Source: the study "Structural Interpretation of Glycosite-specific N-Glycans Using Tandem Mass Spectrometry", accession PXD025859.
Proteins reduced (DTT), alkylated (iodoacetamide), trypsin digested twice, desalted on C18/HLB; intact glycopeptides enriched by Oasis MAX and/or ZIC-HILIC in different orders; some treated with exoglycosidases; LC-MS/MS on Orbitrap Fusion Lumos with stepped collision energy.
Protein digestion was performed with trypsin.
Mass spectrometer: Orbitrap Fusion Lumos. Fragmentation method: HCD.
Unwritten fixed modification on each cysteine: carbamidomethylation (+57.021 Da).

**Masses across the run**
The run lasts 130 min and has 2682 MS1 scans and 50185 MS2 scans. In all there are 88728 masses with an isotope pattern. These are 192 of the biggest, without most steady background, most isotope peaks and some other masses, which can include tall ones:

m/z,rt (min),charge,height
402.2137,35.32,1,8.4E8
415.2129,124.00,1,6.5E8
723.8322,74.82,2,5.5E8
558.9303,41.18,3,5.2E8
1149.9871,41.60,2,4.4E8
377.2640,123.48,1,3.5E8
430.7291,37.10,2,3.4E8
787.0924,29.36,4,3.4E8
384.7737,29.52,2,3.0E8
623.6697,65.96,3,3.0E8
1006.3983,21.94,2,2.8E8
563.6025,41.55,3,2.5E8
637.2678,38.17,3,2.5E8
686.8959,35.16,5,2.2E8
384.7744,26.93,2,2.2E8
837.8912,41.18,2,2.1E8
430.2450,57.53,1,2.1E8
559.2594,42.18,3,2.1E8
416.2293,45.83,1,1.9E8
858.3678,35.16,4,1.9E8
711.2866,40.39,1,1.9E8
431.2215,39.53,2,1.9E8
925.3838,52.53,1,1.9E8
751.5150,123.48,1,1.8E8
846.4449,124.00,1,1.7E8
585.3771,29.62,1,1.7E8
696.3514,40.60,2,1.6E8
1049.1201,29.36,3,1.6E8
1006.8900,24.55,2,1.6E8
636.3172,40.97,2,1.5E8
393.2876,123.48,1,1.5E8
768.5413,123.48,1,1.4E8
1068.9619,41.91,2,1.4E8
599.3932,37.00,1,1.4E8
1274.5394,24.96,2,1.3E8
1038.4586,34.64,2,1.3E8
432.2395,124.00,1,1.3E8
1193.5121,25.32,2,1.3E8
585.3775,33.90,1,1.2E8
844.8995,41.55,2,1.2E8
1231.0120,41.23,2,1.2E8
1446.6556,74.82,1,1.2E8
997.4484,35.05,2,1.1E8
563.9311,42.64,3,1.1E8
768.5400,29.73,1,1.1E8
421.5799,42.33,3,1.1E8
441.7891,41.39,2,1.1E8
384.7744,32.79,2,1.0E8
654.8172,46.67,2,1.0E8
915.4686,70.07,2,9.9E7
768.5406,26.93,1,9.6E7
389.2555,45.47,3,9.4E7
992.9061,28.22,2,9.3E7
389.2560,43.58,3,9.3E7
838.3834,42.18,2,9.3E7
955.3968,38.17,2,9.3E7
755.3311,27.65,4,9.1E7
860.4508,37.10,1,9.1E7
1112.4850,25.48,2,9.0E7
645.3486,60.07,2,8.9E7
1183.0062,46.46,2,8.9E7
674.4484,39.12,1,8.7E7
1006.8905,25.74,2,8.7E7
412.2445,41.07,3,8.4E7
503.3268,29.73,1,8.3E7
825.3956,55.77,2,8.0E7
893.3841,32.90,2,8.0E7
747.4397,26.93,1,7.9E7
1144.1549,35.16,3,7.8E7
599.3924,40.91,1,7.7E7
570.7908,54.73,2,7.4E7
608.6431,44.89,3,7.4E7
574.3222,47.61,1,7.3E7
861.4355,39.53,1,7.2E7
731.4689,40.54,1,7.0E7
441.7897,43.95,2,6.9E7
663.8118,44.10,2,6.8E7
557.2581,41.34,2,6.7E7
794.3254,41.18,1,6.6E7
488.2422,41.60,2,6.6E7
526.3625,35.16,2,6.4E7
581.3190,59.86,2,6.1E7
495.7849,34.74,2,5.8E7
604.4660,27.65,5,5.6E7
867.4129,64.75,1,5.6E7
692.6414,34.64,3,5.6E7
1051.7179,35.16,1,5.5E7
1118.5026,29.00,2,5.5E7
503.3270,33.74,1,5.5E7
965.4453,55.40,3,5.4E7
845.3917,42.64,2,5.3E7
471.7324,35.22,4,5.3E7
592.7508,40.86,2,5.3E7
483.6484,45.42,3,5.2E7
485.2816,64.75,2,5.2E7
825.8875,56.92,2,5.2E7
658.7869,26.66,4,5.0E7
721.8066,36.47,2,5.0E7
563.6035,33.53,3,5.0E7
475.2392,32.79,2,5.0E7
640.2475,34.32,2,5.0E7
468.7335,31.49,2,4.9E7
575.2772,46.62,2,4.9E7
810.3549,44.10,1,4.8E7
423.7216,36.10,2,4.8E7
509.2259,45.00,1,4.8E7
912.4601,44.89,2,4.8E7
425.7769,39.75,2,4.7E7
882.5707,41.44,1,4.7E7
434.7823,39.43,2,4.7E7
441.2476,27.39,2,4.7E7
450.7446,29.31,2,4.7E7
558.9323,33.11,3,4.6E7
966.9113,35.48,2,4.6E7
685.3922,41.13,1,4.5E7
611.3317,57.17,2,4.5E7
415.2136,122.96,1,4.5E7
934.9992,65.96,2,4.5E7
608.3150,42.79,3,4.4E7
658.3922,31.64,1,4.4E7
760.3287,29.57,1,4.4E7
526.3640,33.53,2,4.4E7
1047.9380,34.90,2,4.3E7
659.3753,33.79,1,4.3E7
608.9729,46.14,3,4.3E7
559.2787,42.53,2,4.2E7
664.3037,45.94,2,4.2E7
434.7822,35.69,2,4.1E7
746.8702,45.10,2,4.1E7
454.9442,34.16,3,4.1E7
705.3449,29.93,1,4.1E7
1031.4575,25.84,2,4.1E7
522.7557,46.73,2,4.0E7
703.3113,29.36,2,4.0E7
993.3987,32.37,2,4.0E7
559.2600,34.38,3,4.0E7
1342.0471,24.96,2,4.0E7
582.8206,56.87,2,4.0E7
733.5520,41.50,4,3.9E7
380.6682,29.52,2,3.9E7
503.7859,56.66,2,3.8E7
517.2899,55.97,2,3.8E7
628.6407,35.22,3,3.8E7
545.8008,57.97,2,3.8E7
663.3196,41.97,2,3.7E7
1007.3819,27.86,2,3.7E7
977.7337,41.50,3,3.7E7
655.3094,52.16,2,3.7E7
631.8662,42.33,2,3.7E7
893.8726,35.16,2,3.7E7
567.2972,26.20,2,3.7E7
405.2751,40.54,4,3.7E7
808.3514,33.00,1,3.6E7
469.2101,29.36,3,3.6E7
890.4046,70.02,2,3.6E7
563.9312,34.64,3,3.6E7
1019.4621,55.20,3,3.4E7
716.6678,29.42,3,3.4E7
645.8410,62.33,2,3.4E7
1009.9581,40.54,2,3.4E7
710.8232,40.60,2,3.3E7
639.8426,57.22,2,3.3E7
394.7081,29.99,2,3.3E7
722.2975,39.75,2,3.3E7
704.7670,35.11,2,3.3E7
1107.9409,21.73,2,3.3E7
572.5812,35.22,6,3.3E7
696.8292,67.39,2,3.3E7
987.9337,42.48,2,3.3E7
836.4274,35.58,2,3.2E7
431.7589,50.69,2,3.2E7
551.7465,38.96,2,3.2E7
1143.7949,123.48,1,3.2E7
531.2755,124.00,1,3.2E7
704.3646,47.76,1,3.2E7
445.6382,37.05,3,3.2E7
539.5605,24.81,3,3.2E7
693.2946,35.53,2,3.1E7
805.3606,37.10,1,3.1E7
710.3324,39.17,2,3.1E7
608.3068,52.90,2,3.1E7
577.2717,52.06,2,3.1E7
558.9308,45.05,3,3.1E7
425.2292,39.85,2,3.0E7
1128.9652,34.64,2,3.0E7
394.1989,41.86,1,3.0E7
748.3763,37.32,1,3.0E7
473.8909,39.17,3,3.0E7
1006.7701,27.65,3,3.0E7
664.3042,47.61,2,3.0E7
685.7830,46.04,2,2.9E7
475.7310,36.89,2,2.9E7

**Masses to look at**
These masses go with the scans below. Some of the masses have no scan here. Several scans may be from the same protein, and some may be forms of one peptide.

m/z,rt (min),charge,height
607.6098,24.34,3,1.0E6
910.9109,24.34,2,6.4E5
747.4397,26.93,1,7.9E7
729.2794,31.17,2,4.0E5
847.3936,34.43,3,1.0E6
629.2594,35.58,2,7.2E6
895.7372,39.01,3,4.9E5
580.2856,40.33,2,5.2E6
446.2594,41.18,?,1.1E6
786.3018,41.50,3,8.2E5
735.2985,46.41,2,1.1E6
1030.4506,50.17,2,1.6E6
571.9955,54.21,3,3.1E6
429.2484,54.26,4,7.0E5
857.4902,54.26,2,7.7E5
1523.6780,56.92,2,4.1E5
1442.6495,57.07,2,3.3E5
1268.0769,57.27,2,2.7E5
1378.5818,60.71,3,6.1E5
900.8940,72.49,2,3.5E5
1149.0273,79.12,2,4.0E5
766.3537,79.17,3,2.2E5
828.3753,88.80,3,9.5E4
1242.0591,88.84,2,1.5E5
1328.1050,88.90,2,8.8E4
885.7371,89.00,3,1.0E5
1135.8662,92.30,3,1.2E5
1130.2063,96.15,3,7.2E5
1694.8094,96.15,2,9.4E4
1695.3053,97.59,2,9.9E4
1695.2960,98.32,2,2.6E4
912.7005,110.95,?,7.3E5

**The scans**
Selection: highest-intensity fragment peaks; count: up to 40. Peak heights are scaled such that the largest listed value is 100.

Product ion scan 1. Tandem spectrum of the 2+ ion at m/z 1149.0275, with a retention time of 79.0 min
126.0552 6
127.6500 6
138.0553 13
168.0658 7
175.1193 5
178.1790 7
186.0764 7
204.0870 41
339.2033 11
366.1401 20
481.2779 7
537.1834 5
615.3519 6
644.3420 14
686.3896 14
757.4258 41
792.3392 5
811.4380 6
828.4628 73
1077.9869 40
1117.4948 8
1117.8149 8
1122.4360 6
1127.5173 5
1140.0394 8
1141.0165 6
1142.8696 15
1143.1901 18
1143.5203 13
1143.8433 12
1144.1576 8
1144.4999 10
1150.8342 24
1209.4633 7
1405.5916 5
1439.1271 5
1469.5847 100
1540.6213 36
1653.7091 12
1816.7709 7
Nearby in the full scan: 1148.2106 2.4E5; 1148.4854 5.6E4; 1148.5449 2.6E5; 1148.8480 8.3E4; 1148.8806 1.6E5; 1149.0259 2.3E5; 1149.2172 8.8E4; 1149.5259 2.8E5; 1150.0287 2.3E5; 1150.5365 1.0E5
Leading candidate: AAPLQYLAPYSGCSM[+15.9949]GEYFR - fairly confident, 90%
Assigned peaks:
1469.5847  y12
828.4628  b8
757.4258  b7
1077.9869  y18^2
1540.6213  y13
644.3420  b6
686.3896  PLQYLA internal
1653.7091  y14
339.2033  PLQ internal
481.2779  b5
1816.7709  y15
1209.4633  y10
615.3519  PLQYL internal
1122.4360  y9
811.4380  b8-NH3
175.1193  y1
1405.5916  y12-CH4SO

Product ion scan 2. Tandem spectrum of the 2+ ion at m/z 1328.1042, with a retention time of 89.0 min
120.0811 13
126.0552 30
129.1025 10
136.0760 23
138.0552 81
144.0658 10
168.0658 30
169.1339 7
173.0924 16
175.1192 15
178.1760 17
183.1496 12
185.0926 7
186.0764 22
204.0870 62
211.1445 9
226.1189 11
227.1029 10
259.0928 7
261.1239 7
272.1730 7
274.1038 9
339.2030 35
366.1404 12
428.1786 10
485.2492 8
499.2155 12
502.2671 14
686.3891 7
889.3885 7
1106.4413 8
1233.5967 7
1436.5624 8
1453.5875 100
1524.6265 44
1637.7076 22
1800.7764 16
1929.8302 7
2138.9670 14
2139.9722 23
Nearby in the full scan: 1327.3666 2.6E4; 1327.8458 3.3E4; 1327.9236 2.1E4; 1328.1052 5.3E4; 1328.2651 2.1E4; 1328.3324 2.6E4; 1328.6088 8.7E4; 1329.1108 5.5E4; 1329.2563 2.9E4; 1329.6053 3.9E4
Leading candidate: TASDAAPLQYLAPYSGCSMGEYFR - fairly confident, 90%
Assigned peaks:
1453.5875  y12
1524.6265  y13
339.2030  PLQ internal
2139.9722  y18 M+1
136.0760  Y immonium
1637.7076  y14
1800.7764  y15
173.0924  b2
175.1192  y1
2138.9670  y18
502.2671  PLQY internal
120.0811  F immonium
499.2155  b6-H2O
183.1496  PL-CO internal
428.1786  b5-H2O
211.1445  PL internal
274.1038  ASD internal
1106.4413  y9
1436.5624  y12-NH3
485.2492  y3
261.1239  PY internal
889.3885  y7
686.3891  PLQYLA internal

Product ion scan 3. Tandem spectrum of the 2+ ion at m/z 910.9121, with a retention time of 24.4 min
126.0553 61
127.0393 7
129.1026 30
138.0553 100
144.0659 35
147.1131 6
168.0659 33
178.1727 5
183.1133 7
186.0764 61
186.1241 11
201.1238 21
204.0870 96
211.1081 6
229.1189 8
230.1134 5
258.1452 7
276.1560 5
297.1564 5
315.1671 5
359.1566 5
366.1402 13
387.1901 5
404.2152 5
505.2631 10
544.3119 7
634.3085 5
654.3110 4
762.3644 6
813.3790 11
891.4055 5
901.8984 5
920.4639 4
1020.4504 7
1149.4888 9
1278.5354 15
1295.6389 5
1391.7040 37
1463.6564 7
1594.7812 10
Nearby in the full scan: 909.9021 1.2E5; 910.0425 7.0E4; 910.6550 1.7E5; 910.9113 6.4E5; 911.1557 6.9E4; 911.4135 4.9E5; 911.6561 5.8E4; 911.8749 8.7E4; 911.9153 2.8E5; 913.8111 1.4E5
Leading candidate: VEGEKEEEEGKDGEEK - confident, 98%
Assigned peaks:
129.1026  y1-H2O
201.1238  a2
1278.5354  y11
1149.4888  y10
229.1189  b2
1020.4504  y9
258.1452  a3
211.1081  b2-H2O
762.3644  y7
147.1131  y1
891.4055  y8
387.1901  y3-H2O
901.8984  p-H2O^2
276.1560  y2
654.3110  b6-H2O

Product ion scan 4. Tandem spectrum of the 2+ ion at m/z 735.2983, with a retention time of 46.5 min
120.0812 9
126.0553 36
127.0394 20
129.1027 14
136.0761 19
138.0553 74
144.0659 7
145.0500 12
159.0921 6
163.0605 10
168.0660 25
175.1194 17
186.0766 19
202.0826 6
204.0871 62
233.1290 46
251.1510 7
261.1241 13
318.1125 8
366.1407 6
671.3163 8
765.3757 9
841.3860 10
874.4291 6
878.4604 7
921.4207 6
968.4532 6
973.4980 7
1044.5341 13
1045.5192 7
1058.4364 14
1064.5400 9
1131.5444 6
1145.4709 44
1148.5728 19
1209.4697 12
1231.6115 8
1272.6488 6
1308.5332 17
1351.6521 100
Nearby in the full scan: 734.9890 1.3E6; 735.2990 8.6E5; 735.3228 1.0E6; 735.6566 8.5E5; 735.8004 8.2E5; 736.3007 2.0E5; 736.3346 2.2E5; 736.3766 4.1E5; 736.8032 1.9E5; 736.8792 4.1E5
Leading candidate: PYSGCSM[+15.9949]GEYFR - tentative, 50% / anything else - tentative, 50%
Assigned peaks:
233.1290  a2
1145.4709  y10-CH4SO
136.0761  Y immonium
1308.5332  y11-CH4SO
175.1194  y1
1058.4364  y9-CH4SO
261.1241  b2
1209.4697  y10
841.3860  y7-CH4SO
120.0812  F immonium
671.3163  y5

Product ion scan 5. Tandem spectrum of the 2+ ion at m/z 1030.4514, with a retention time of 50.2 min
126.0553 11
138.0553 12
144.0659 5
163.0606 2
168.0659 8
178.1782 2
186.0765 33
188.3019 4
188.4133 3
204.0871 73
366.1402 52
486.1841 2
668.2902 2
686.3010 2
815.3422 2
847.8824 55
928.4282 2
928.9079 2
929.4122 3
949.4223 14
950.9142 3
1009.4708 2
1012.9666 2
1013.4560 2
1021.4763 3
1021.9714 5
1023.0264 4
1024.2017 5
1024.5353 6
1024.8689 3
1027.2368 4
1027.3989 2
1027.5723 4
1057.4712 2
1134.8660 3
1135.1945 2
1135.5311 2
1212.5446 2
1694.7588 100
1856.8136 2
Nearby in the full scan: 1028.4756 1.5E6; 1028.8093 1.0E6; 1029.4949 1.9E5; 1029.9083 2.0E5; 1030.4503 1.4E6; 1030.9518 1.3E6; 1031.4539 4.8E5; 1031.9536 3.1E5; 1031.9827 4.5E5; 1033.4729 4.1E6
Leading candidate: no reliable match

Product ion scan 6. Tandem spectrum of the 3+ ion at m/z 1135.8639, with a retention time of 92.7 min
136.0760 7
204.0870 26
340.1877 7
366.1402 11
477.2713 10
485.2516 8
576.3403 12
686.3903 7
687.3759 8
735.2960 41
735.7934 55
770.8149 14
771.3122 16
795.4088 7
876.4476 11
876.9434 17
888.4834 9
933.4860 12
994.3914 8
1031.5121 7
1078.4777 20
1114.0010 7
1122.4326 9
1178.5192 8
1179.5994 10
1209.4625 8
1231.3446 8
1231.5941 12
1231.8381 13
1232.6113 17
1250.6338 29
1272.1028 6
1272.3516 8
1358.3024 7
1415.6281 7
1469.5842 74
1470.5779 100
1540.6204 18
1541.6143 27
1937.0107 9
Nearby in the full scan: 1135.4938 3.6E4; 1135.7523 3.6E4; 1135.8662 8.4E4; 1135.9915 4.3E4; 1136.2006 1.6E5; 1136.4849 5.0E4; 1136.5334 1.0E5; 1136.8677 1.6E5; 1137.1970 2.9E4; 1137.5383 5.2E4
Against scan 1, this peptide measures about 1108.53 Da heavier. Recurring here: scan 1's y9, y10, y12 and y13. Moved by the same mass: that scan's b8 to 1937.0107 (b19 here).
Leading candidate: YTIVVSATASDAAPLQ[+0.9840]YLAPYSGCSM[+15.9949]GEYFR - fairly confident, 85% / anything else - doubtful, 15%
Assigned peaks:
1470.5779  y12 M+1
1469.5842  y12
735.7934  y12^2 M+1
735.2960  y12^2
1250.6338  b13
1541.6143  y13 M+1
1078.4777  y18^2
1540.6204  y13
1232.6113  b13-H2O
771.3122  y13^2 M+1
770.8149  y13^2
576.3403  b5
1179.5994  b12
477.2713  b4
888.4834  b9-H2O
1122.4326  y9
1937.0107  b19
485.2516  y3
1209.4625  y10
687.3759  PLQ[+0.9840]YLA internal
1114.0010  y19^2
136.0760  Y immonium
1415.6281  y26^2
340.1877  PLQ[+0.9840] internal

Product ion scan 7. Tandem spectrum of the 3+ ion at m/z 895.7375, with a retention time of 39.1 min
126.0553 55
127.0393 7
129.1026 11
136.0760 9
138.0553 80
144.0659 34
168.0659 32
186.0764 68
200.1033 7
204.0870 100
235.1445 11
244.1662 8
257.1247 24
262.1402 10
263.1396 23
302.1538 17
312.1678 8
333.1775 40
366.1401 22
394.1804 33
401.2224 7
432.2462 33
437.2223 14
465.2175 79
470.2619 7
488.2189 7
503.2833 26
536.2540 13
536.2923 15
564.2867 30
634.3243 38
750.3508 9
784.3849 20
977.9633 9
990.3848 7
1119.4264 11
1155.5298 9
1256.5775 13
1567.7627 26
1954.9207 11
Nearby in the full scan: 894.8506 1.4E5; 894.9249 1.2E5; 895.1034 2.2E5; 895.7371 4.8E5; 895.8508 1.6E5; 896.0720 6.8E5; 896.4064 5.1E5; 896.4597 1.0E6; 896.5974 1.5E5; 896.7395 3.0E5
Leading candidate: no confident match

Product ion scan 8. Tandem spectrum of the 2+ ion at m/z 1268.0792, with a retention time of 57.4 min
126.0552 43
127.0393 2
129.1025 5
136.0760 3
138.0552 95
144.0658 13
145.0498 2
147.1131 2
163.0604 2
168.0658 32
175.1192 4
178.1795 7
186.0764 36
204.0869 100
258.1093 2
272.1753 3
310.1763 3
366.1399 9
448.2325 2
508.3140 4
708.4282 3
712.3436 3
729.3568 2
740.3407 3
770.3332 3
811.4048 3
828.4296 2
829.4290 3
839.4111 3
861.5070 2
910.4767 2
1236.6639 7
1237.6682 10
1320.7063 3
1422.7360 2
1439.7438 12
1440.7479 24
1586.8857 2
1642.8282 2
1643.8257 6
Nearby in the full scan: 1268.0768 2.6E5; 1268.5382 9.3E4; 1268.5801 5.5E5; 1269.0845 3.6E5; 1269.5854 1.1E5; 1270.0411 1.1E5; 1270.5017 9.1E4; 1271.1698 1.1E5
Leading candidate: WIN[+1298.4760]DTVVVYK - fairly confident, 90%
Assigned peaks:
204.0869  HexNAc
138.0552  HexNAc fragment
186.0764  HexNAc-H2O
168.0658  HexNAc-2H2O
144.0658  HexNAc fragment
1439.7438  Y1
1237.6682  Y0 M+1
366.1399  HexHexNAc
1236.6639  Y0
129.1025  y1-H2O
508.3140  y4
708.4282  y6
272.1753  a2
811.4048  b7-NH3
310.1763  y2
136.0760  Y immonium
910.4767  b8-NH3
1642.8282  Y2
729.3568  b6
147.1131  y1
828.4296  b7

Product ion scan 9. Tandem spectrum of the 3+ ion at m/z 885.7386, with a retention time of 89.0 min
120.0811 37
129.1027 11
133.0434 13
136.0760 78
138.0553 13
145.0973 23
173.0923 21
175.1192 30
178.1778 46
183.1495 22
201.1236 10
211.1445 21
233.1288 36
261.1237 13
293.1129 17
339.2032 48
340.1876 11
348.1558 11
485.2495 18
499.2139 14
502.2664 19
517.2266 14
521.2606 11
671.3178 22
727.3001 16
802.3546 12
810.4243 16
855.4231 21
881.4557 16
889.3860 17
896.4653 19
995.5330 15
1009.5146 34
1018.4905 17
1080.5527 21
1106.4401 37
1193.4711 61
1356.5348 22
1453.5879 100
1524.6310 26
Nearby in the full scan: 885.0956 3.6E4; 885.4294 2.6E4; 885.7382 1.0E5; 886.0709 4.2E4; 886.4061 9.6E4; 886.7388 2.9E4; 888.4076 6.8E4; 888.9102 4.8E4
Same neutral mass as scan 2, in a different charge state and at about the same time. Shared peaks include that scan's b2, y1, y3, y7, y9, y12 and y13.
Leading candidate: TASDAAPLQYLAPYSGCSMGEYFR - confident, 99%
Assigned peaks:
1453.5879  y12
136.0760  Y immonium
1193.4711  y10
339.2032  PLQ internal
1106.4401  y9
120.0811  F immonium
233.1288  PY-CO internal
175.1192  y1
1524.6310  y13
145.0973  a2
671.3178  y5
1356.5348  y11
183.1495  PL-CO internal
173.0923  b2
855.4231  b9
211.1445  PL internal
502.2664  PLQY internal
485.2495  y3
293.1129  EY internal
889.3860  y7
1018.4905  b10
727.3001  y12^2
517.2266  b6
499.2139  b6-H2O
133.0434  C(cam) immonium
261.1237  PY internal
802.3546  y6
348.1558  PYS internal

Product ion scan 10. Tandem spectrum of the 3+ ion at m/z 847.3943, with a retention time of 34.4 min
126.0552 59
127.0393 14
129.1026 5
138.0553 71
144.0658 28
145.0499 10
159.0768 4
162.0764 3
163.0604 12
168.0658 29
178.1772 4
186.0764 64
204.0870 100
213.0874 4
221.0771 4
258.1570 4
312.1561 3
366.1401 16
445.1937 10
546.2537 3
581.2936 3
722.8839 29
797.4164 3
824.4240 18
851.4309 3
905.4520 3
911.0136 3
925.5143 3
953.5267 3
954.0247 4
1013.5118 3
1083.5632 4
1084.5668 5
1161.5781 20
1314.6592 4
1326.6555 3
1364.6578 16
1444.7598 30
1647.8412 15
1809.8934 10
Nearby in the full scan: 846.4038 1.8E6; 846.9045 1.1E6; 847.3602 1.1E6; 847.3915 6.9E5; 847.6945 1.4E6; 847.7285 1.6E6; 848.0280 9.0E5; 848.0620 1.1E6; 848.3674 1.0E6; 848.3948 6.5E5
Leading candidate: not identified

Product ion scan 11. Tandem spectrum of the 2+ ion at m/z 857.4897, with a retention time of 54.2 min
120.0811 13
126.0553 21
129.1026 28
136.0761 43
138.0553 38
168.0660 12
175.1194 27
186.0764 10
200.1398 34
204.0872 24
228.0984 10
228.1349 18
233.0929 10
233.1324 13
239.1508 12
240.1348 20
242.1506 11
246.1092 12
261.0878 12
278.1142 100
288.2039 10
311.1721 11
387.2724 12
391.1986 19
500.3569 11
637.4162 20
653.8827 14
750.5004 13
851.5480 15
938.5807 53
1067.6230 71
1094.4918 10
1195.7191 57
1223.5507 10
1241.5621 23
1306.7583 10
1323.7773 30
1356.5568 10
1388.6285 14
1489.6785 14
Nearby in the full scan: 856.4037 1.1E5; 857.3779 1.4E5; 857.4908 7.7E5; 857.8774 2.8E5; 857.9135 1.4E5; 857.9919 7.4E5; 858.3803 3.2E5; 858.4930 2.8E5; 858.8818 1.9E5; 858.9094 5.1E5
Leading candidate: YNIQKESTLHLVLR - confident, 99%
Assigned peaks:
278.1142  b2
1067.6230  y9
1195.7191  y10
938.5807  y8
136.0761  Y immonium
200.1398  NI-CO internal
1323.7773  y11
175.1194  y1
637.4162  y5
391.1986  b3
228.1349  NI internal
851.5480  y7
653.8827  y11-NH3^2
750.5004  y6
261.0878  b2-NH3
387.2724  y3
500.3569  y4
242.1506  IQ internal
1306.7583  y11-NH3
288.2039  y2

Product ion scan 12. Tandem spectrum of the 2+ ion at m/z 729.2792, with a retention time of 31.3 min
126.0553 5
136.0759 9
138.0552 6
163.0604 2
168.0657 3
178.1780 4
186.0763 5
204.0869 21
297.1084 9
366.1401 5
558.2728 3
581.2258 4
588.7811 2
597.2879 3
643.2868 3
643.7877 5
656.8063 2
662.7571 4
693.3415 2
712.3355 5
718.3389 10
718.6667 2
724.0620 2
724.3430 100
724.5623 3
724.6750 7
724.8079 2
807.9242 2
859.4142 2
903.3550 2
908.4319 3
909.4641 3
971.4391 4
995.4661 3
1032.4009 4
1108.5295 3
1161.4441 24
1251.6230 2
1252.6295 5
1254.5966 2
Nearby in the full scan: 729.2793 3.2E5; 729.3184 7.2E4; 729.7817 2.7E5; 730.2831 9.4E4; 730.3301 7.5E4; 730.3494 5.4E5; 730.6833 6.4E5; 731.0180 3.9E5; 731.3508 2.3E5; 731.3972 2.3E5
Leading candidate: KEEEEEEEEYD - leaning, 70% / anything else - doubtful, 30%
Assigned peaks:
1161.4441  b9
297.1084  y2
136.0759  Y immonium
1032.4009  b8
581.2258  b9^2
662.7571  b10^2
903.3550  b7

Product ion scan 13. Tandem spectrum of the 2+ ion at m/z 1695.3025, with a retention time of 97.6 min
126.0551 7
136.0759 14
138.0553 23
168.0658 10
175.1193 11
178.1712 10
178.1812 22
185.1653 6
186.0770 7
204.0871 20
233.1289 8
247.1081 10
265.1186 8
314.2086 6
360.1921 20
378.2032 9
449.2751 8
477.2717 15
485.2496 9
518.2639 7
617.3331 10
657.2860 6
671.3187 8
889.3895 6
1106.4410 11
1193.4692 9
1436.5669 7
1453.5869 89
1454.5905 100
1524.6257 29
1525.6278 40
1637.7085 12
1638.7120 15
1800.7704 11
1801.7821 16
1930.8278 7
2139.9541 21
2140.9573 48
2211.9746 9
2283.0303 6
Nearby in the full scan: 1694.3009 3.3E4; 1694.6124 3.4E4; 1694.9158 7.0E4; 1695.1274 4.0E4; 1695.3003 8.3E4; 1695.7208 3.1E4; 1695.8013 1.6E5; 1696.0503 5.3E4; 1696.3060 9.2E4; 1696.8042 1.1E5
Against scan 6, the neutral mass is about 15.98 Da lighter. Recurring here: scan 6's b4 and y3. Shifted by that mass: that scan's y9 to 1106.4410, y10 to 1193.4692, y12 to 1453.5869, y13 to 1524.6257.
Leading candidate: YTIVVSATASDAAPLQ[+0.9840]YLAPYSGCSMGEYFR - leaning, 65% / YTIVVSATASDAAPLQYLAPYSGCSMGEYFR as its M+1 isotope - doubtful, 20% / anything else - doubtful, 15%
Deamidation and a 13C precursor both add about 1 Da.
Assigned peaks for the leading candidate:
1454.5905  y12 M+1
1453.5869  y12
2140.9573  y18 M+1
1525.6278  y13 M+1
1524.6257  y13
2139.9541  y18
360.1921  b3-H2O
1801.7821  y15 M+1
477.2717  b4
1638.7120  y14 M+1
136.0759  Y immonium
1637.7085  y14
1800.7704  y15
175.1193  y1
1106.4410  y9
247.1081  b2-H2O
485.2496  y3
378.2032  b3
1193.4692  y10
671.3187  y5
265.1186  b2
449.2751  a4
1436.5669  y12-NH3
314.2086  TIV internal
889.3895  y7

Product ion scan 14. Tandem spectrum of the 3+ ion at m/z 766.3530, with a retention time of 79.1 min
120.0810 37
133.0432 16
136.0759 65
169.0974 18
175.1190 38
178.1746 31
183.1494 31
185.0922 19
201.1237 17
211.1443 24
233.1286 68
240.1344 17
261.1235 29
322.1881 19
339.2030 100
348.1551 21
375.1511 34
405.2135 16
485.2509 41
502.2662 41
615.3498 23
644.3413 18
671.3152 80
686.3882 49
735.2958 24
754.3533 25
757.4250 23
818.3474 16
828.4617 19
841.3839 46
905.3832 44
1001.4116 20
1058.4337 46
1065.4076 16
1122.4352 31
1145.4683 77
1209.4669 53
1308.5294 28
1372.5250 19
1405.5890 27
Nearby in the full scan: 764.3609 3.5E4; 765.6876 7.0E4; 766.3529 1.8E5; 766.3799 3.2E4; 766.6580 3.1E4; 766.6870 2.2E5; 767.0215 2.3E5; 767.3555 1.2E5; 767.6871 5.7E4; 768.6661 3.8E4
Same neutral mass as scan 1, at another charge and at about the same time. Shared peaks include that scan's b6, b7, b8, y1, y9 and y10.
Leading candidate: AAPLQYLAPYSGCSM[+15.9949]GEYFR - confident, 99%
Assigned peaks:
339.2030  PLQ internal
671.3152  y5
1145.4683  y10-CH4SO
233.1286  PY-CO internal
136.0759  Y immonium
1209.4669  y10
686.3882  PLQYLA internal
841.3839  y7-CH4SO
1058.4337  y9-CH4SO
905.3832  y7
485.2509  y3
502.2662  PLQY internal
175.1190  y1
120.0810  F immonium
1122.4352  y9
183.1494  PL-CO internal
261.1235  PY internal
1308.5294  y11-CH4SO
1405.5890  y12-CH4SO
754.3533  y6-CH4SO
735.2958  y12^2
211.1443  PL internal
615.3498  PLQYL internal
757.4250  b7
348.1551  PYS internal
1001.4116  y8-CH4SO
828.4617  b8
1372.5250  y11
322.1881  y2
169.0974  AP internal
644.3413  b6
240.1344  b3
818.3474  y6
133.0432  C(cam) immonium
1065.4076  y8
405.2135  LQY internal

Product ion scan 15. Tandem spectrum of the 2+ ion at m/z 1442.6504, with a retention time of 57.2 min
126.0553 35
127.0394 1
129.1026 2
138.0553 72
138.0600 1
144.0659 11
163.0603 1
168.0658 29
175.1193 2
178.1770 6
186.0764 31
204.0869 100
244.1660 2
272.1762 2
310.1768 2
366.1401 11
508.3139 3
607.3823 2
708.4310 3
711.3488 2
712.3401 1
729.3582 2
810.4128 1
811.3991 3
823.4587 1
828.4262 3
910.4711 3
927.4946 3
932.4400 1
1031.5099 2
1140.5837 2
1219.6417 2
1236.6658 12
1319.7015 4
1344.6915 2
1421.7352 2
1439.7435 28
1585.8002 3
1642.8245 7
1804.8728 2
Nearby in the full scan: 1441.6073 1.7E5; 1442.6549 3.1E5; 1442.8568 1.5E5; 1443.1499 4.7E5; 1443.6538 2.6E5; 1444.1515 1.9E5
Leading candidate: WIN[+1647.6132]DTVVVYK - fairly confident, 90%
Assigned peaks:
204.0869  HexNAc
138.0553  HexNAc fragment
186.0764  HexNAc-H2O
168.0658  HexNAc-2H2O
1439.7435  Y1
1236.6658  Y0
366.1401  HexHexNAc
144.0659  HexNAc fragment
1642.8245  Y2
508.3139  y4
828.4262  b7
1585.8002  Y1+Fuc
811.3991  b7-NH3
708.4310  y6
910.4711  b8-NH3
927.4946  b8
129.1026  y1-H2O
729.3582  b6
711.3488  b6-H2O
1804.8728  Y3
310.1768  y2
272.1762  a2
607.3823  y5
810.4128  b7-H2O
823.4587  y7

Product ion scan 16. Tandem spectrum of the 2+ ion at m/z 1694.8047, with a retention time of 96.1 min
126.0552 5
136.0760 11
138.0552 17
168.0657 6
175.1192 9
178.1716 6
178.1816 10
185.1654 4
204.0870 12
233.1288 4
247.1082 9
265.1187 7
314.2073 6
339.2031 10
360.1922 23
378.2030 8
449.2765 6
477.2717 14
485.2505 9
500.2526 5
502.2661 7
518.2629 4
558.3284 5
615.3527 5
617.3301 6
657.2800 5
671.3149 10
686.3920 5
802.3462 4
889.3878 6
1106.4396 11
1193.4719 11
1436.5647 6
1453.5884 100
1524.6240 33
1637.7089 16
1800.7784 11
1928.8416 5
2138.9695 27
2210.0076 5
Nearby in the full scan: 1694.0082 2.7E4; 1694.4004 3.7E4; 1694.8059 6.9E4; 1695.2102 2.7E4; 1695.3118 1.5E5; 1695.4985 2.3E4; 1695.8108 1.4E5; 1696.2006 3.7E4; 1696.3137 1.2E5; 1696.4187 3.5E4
Compared with scan 9, this peptide measures about 733.40 Da heavier. Recurring here: that scan's y1, y3, y5, y7, y9, y10, y12 and y13.
Leading candidate: YTIVVSATASDAAPLQYLAPYSGCSMGEYFR - confident, 99%
Assigned peaks:
1453.5884  y12
1524.6240  y13
2138.9695  y18
360.1922  b3-H2O
1637.7089  y14
477.2717  b4
1800.7784  y15
1193.4719  y10
136.0760  Y immonium
1106.4396  y9
671.3149  y5
339.2031  PLQ internal
485.2505  y3
247.1082  b2-H2O
175.1192  y1
378.2030  b3
265.1187  b2
502.2661  PLQY internal
449.2765  a4
1436.5647  y12-NH3
314.2073  TIV internal
889.3878  y7
2210.0076  y19
686.3920  PLQYLA internal
1928.8416  y16
558.3284  b5-H2O
615.3527  PLQYL internal

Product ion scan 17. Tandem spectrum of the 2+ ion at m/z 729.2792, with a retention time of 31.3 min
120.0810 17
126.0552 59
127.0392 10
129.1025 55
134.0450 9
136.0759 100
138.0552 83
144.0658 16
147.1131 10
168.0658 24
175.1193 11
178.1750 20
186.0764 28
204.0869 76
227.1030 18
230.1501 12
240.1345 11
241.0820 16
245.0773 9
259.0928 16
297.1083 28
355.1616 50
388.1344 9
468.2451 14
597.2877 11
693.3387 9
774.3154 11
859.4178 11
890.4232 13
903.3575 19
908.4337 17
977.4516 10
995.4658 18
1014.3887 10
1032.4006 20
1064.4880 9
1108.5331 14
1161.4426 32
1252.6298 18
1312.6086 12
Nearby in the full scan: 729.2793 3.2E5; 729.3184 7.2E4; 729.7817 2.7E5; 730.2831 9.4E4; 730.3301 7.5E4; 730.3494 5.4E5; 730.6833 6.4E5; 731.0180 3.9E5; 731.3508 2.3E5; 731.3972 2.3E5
Leading candidate: KEEEEEEEEYD - confident, 99%
Assigned peaks:
136.0759  Y immonium
1161.4426  b9
297.1083  y2
1032.4006  b8
903.3575  b7
230.1501  a2
774.3154  b6
240.1345  b2-H2O
1014.3887  b8-H2O
134.0450  y1
388.1344  EEE internal

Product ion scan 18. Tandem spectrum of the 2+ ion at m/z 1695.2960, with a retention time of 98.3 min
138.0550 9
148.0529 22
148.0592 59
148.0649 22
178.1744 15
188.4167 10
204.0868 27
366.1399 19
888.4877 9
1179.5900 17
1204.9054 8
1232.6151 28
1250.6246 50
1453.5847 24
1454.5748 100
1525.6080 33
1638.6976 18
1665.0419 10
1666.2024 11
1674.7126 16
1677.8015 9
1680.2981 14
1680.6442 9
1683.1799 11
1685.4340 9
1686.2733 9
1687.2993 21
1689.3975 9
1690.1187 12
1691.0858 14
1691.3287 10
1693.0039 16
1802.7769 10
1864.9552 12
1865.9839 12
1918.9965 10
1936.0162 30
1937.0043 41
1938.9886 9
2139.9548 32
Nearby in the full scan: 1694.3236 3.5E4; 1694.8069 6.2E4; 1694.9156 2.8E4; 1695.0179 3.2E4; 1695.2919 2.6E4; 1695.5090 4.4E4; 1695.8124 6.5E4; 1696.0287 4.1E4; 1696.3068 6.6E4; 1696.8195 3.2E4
Leading candidate: YTIVVSATASDAAPLQYLAPYSGCSMGEYFR[+0.9840] - tentative, 40% / anything else - tentative, 60%
Assigned peaks:
1454.5748  y12
1250.6246  b13
1937.0043  b19 M+1
1525.6080  y13
2139.9548  y18
1936.0162  b19
1232.6151  b13-H2O
1638.6976  y14
1179.5900  b12
1864.9552  b18
1918.9965  b19-NH3
888.4877  b9-H2O
1686.2733  p-H2O^2

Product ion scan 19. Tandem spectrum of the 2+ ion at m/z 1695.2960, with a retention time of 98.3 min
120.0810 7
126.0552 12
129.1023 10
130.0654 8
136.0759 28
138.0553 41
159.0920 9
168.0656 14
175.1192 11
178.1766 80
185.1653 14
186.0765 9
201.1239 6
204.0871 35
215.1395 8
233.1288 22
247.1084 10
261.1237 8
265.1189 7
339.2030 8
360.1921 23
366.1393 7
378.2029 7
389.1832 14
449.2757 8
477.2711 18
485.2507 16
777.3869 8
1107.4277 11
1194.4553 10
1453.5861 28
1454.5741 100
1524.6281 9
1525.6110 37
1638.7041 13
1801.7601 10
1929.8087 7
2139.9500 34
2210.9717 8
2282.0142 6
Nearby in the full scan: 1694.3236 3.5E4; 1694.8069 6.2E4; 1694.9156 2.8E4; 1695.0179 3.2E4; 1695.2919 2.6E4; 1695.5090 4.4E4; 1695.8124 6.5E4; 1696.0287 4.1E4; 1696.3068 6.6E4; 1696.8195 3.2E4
Leading candidate: unassigned

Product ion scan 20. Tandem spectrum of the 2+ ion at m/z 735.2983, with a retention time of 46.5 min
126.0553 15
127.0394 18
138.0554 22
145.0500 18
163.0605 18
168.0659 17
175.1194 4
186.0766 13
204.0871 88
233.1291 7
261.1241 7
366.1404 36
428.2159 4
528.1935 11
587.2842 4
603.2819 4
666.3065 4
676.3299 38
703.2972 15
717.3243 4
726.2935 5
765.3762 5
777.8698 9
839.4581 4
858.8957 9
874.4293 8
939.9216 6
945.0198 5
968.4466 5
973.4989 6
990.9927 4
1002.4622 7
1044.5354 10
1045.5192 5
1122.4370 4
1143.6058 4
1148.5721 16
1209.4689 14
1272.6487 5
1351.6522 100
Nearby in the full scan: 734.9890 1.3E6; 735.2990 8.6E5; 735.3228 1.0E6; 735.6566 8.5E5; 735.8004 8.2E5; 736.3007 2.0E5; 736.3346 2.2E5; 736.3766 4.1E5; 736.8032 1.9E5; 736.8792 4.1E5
Against scan 14, this peptide measures about 827.46 Da lighter. Recurring here: that scan's y1, y9 and y10.
Leading candidate: PYSGCSM[+15.9949]GEYFR - tentative, 50% / anything else - tentative, 50%
Assigned peaks:
703.2972  p-CH4SO^2
1209.4689  y10
261.1241  b2
233.1291  a2
726.2935  p-H2O^2
175.1194  y1
1122.4370  y9

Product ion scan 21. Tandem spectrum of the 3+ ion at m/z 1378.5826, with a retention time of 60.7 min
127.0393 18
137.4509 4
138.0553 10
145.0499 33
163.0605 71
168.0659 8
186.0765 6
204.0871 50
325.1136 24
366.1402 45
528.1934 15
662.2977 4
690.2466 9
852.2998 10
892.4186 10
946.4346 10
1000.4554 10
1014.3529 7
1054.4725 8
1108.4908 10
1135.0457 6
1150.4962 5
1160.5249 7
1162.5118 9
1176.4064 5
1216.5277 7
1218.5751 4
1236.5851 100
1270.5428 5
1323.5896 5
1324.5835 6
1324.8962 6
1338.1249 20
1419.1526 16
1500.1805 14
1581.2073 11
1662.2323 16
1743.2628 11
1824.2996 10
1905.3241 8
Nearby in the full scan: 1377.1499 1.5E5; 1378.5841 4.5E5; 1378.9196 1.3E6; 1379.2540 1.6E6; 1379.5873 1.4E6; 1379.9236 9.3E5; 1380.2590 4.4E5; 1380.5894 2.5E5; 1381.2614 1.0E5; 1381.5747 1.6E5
Leading candidate: none found

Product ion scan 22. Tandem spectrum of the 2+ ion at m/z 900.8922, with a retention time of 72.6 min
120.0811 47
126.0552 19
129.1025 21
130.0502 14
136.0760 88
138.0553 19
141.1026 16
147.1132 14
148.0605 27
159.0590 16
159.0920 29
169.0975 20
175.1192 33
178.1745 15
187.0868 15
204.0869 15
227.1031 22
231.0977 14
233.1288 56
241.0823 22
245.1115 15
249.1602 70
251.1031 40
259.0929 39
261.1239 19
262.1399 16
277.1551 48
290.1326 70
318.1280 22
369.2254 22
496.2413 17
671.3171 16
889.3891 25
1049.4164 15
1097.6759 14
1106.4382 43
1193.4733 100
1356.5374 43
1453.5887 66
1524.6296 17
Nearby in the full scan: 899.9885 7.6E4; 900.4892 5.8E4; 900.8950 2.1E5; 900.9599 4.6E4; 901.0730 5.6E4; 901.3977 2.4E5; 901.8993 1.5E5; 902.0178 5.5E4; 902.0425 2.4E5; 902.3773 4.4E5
Compared with scan 2, this peptide measures about 854.42 Da lighter. Recurring here: scan 2's y1, y7, y9, y12 and y13.
Leading candidate: YLAPYSGCSMGEYFR - confident, 99%
Assigned peaks:
1193.4733  y10
136.0760  Y immonium
249.1602  a2
1453.5887  y12
233.1288  PY-CO internal
277.1551  b2
120.0811  F immonium
1106.4382  y9
1356.5374  y11
251.1031  YS internal
175.1192  y1
889.3891  y7
169.0975  AP internal
261.1239  PY internal
1524.6296  y13
141.1026  AP-CO internal
671.3171  y5
1049.4164  y8

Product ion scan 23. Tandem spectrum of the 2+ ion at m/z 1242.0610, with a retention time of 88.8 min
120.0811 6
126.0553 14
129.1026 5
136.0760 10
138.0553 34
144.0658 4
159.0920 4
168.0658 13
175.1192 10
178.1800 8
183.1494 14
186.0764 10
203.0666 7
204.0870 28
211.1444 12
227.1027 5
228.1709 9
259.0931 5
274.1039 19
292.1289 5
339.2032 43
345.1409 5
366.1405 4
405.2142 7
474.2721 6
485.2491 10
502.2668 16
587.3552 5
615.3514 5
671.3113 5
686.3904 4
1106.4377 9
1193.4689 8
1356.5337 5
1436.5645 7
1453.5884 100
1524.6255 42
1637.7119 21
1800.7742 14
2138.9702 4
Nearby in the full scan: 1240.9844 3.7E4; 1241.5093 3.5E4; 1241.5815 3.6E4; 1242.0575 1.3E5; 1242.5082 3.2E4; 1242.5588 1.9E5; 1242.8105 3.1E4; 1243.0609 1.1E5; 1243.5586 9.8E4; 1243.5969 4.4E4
Against scan 2, this peptide measures about 172.09 Da lighter. Recurring here: that scan's y1, y3, y9, y12, y13, y14, y15 and y18.
Leading candidate: SDAAPLQYLAPYSGCSMGEYFR - confident, 99%
Assigned peaks:
1453.5884  y12
339.2032  PLQ internal
1524.6255  y13
1637.7119  y14
274.1039  b3
502.2668  PLQY internal
1800.7742  y15
183.1494  PL-CO internal
211.1444  PL internal
136.0760  Y immonium
485.2491  y3
175.1192  y1
1106.4377  y9
1193.4689  y10
405.2142  LQY internal
203.0666  b2
1436.5645  y12-NH3
120.0811  F immonium
292.1289  QY internal
345.1409  b4
615.3514  PLQYL internal
671.3113  y5
1356.5337  y11
686.3904  PLQYLA internal
2138.9702  y18

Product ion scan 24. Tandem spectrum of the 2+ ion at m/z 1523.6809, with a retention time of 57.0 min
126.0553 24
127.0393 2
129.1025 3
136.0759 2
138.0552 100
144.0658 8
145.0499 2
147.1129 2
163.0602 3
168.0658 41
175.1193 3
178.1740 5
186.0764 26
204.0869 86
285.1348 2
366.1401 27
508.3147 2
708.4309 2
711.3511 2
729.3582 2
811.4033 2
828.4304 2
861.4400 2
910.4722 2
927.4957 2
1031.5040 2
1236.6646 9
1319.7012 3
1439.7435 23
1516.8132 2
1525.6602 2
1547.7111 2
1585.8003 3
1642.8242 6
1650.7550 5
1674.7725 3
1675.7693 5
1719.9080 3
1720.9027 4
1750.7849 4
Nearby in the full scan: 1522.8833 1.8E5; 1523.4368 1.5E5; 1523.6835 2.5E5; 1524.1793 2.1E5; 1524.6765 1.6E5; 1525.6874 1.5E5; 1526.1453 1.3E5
Leading candidate: WINDTVVVYK plus an N-glycan near 1810 Da; its composition is open - fairly confident, 90%
Assigned peaks:
138.0552  HexNAc fragment
204.0869  HexNAc
168.0658  HexNAc-2H2O
366.1401  HexHexNAc
186.0764  HexNAc-H2O
1439.7435  Y1
1236.6646  Y0
144.0658  HexNAc fragment
1642.8242  Y2
129.1025  y1-H2O
1585.8003  Y1+Fuc
828.4304  b7
910.4722  b8-NH3
811.4033  b7-NH3
708.4309  y6
508.3147  y4
927.4957  b8
711.3511  b6-H2O
147.1129  y1
136.0759  Y immonium
729.3582  b6

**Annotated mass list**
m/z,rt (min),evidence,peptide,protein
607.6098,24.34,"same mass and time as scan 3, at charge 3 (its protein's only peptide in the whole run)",VEGEKEEEEGKDGEEK,Gzf1 (rests on one peptide)
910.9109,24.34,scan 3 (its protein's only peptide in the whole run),VEGEKEEEEGKDGEEK,Gzf1 (rests on one peptide)
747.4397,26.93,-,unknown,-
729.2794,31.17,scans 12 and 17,KEEEEEEEEYD,Mlec
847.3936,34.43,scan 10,unknown,-
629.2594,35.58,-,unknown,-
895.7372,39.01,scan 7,unknown,-
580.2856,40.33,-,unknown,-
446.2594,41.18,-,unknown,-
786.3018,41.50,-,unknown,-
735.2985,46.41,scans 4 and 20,PYSGCSM[+15.9949]GEYFR (uncertain),"Atp5f1a, if the peptide is right"
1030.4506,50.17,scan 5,unknown,-
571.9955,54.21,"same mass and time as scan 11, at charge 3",YNIQKESTLHLVLR,Rps27a (or a close relative)
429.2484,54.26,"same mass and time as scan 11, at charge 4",YNIQKESTLHLVLR,Rps27a (or a close relative)
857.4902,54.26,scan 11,YNIQKESTLHLVLR,Rps27a (or a close relative)
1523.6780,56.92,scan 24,"WINDTVVVYK, glycosylated (about 1810 Da of glycan, composition uncertain)",Dpp10
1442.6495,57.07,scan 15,WIN[+1647.6132]DTVVVYK,Dpp10
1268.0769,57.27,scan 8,WIN[+1298.4760]DTVVVYK,Dpp10
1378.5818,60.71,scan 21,unknown,-
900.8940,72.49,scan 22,YLAPYSGCSMGEYFR,Atp5f1a
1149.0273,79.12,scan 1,AAPLQYLAPYSGCSM[+15.9949]GEYFR,Atp5f1a
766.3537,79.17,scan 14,AAPLQYLAPYSGCSM[+15.9949]GEYFR,Atp5f1a
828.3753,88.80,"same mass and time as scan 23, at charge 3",SDAAPLQYLAPYSGCSMGEYFR,Atp5f1a
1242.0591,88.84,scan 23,SDAAPLQYLAPYSGCSMGEYFR,Atp5f1a
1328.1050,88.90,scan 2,TASDAAPLQYLAPYSGCSMGEYFR,Atp5f1a
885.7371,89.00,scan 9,TASDAAPLQYLAPYSGCSMGEYFR,Atp5f1a
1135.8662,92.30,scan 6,YTIVVSATASDAAPLQ[+0.9840]YLAPYSGCSM[+15.9949]GEYFR,Atp5f1a
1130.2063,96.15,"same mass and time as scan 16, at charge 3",YTIVVSATASDAAPLQYLAPYSGCSMGEYFR,Atp5f1a
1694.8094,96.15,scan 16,YTIVVSATASDAAPLQYLAPYSGCSMGEYFR,Atp5f1a
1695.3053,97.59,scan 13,YTIVVSATASDAAPLQ[+0.9840]YLAPYSGCSMGEYFR (uncertain),Atp5f1a
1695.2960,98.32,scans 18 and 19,YTIVVSATASDAAPLQYLAPYSGCSMGEYFR[+0.9840] (only a guess),"Atp5f1a, if the peptide is right"
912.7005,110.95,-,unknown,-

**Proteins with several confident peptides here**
- Scans 1, 2, 6, 9, 13, 14, 16, 22 and 23: 5 peptides of ATP synthase F(1) complex subunit alpha, mitochondrial (Atp5f1a, Q03265). These scans cover residues 271-301 of its 553 residues. Scans 4, 18 and 20 may belong here too.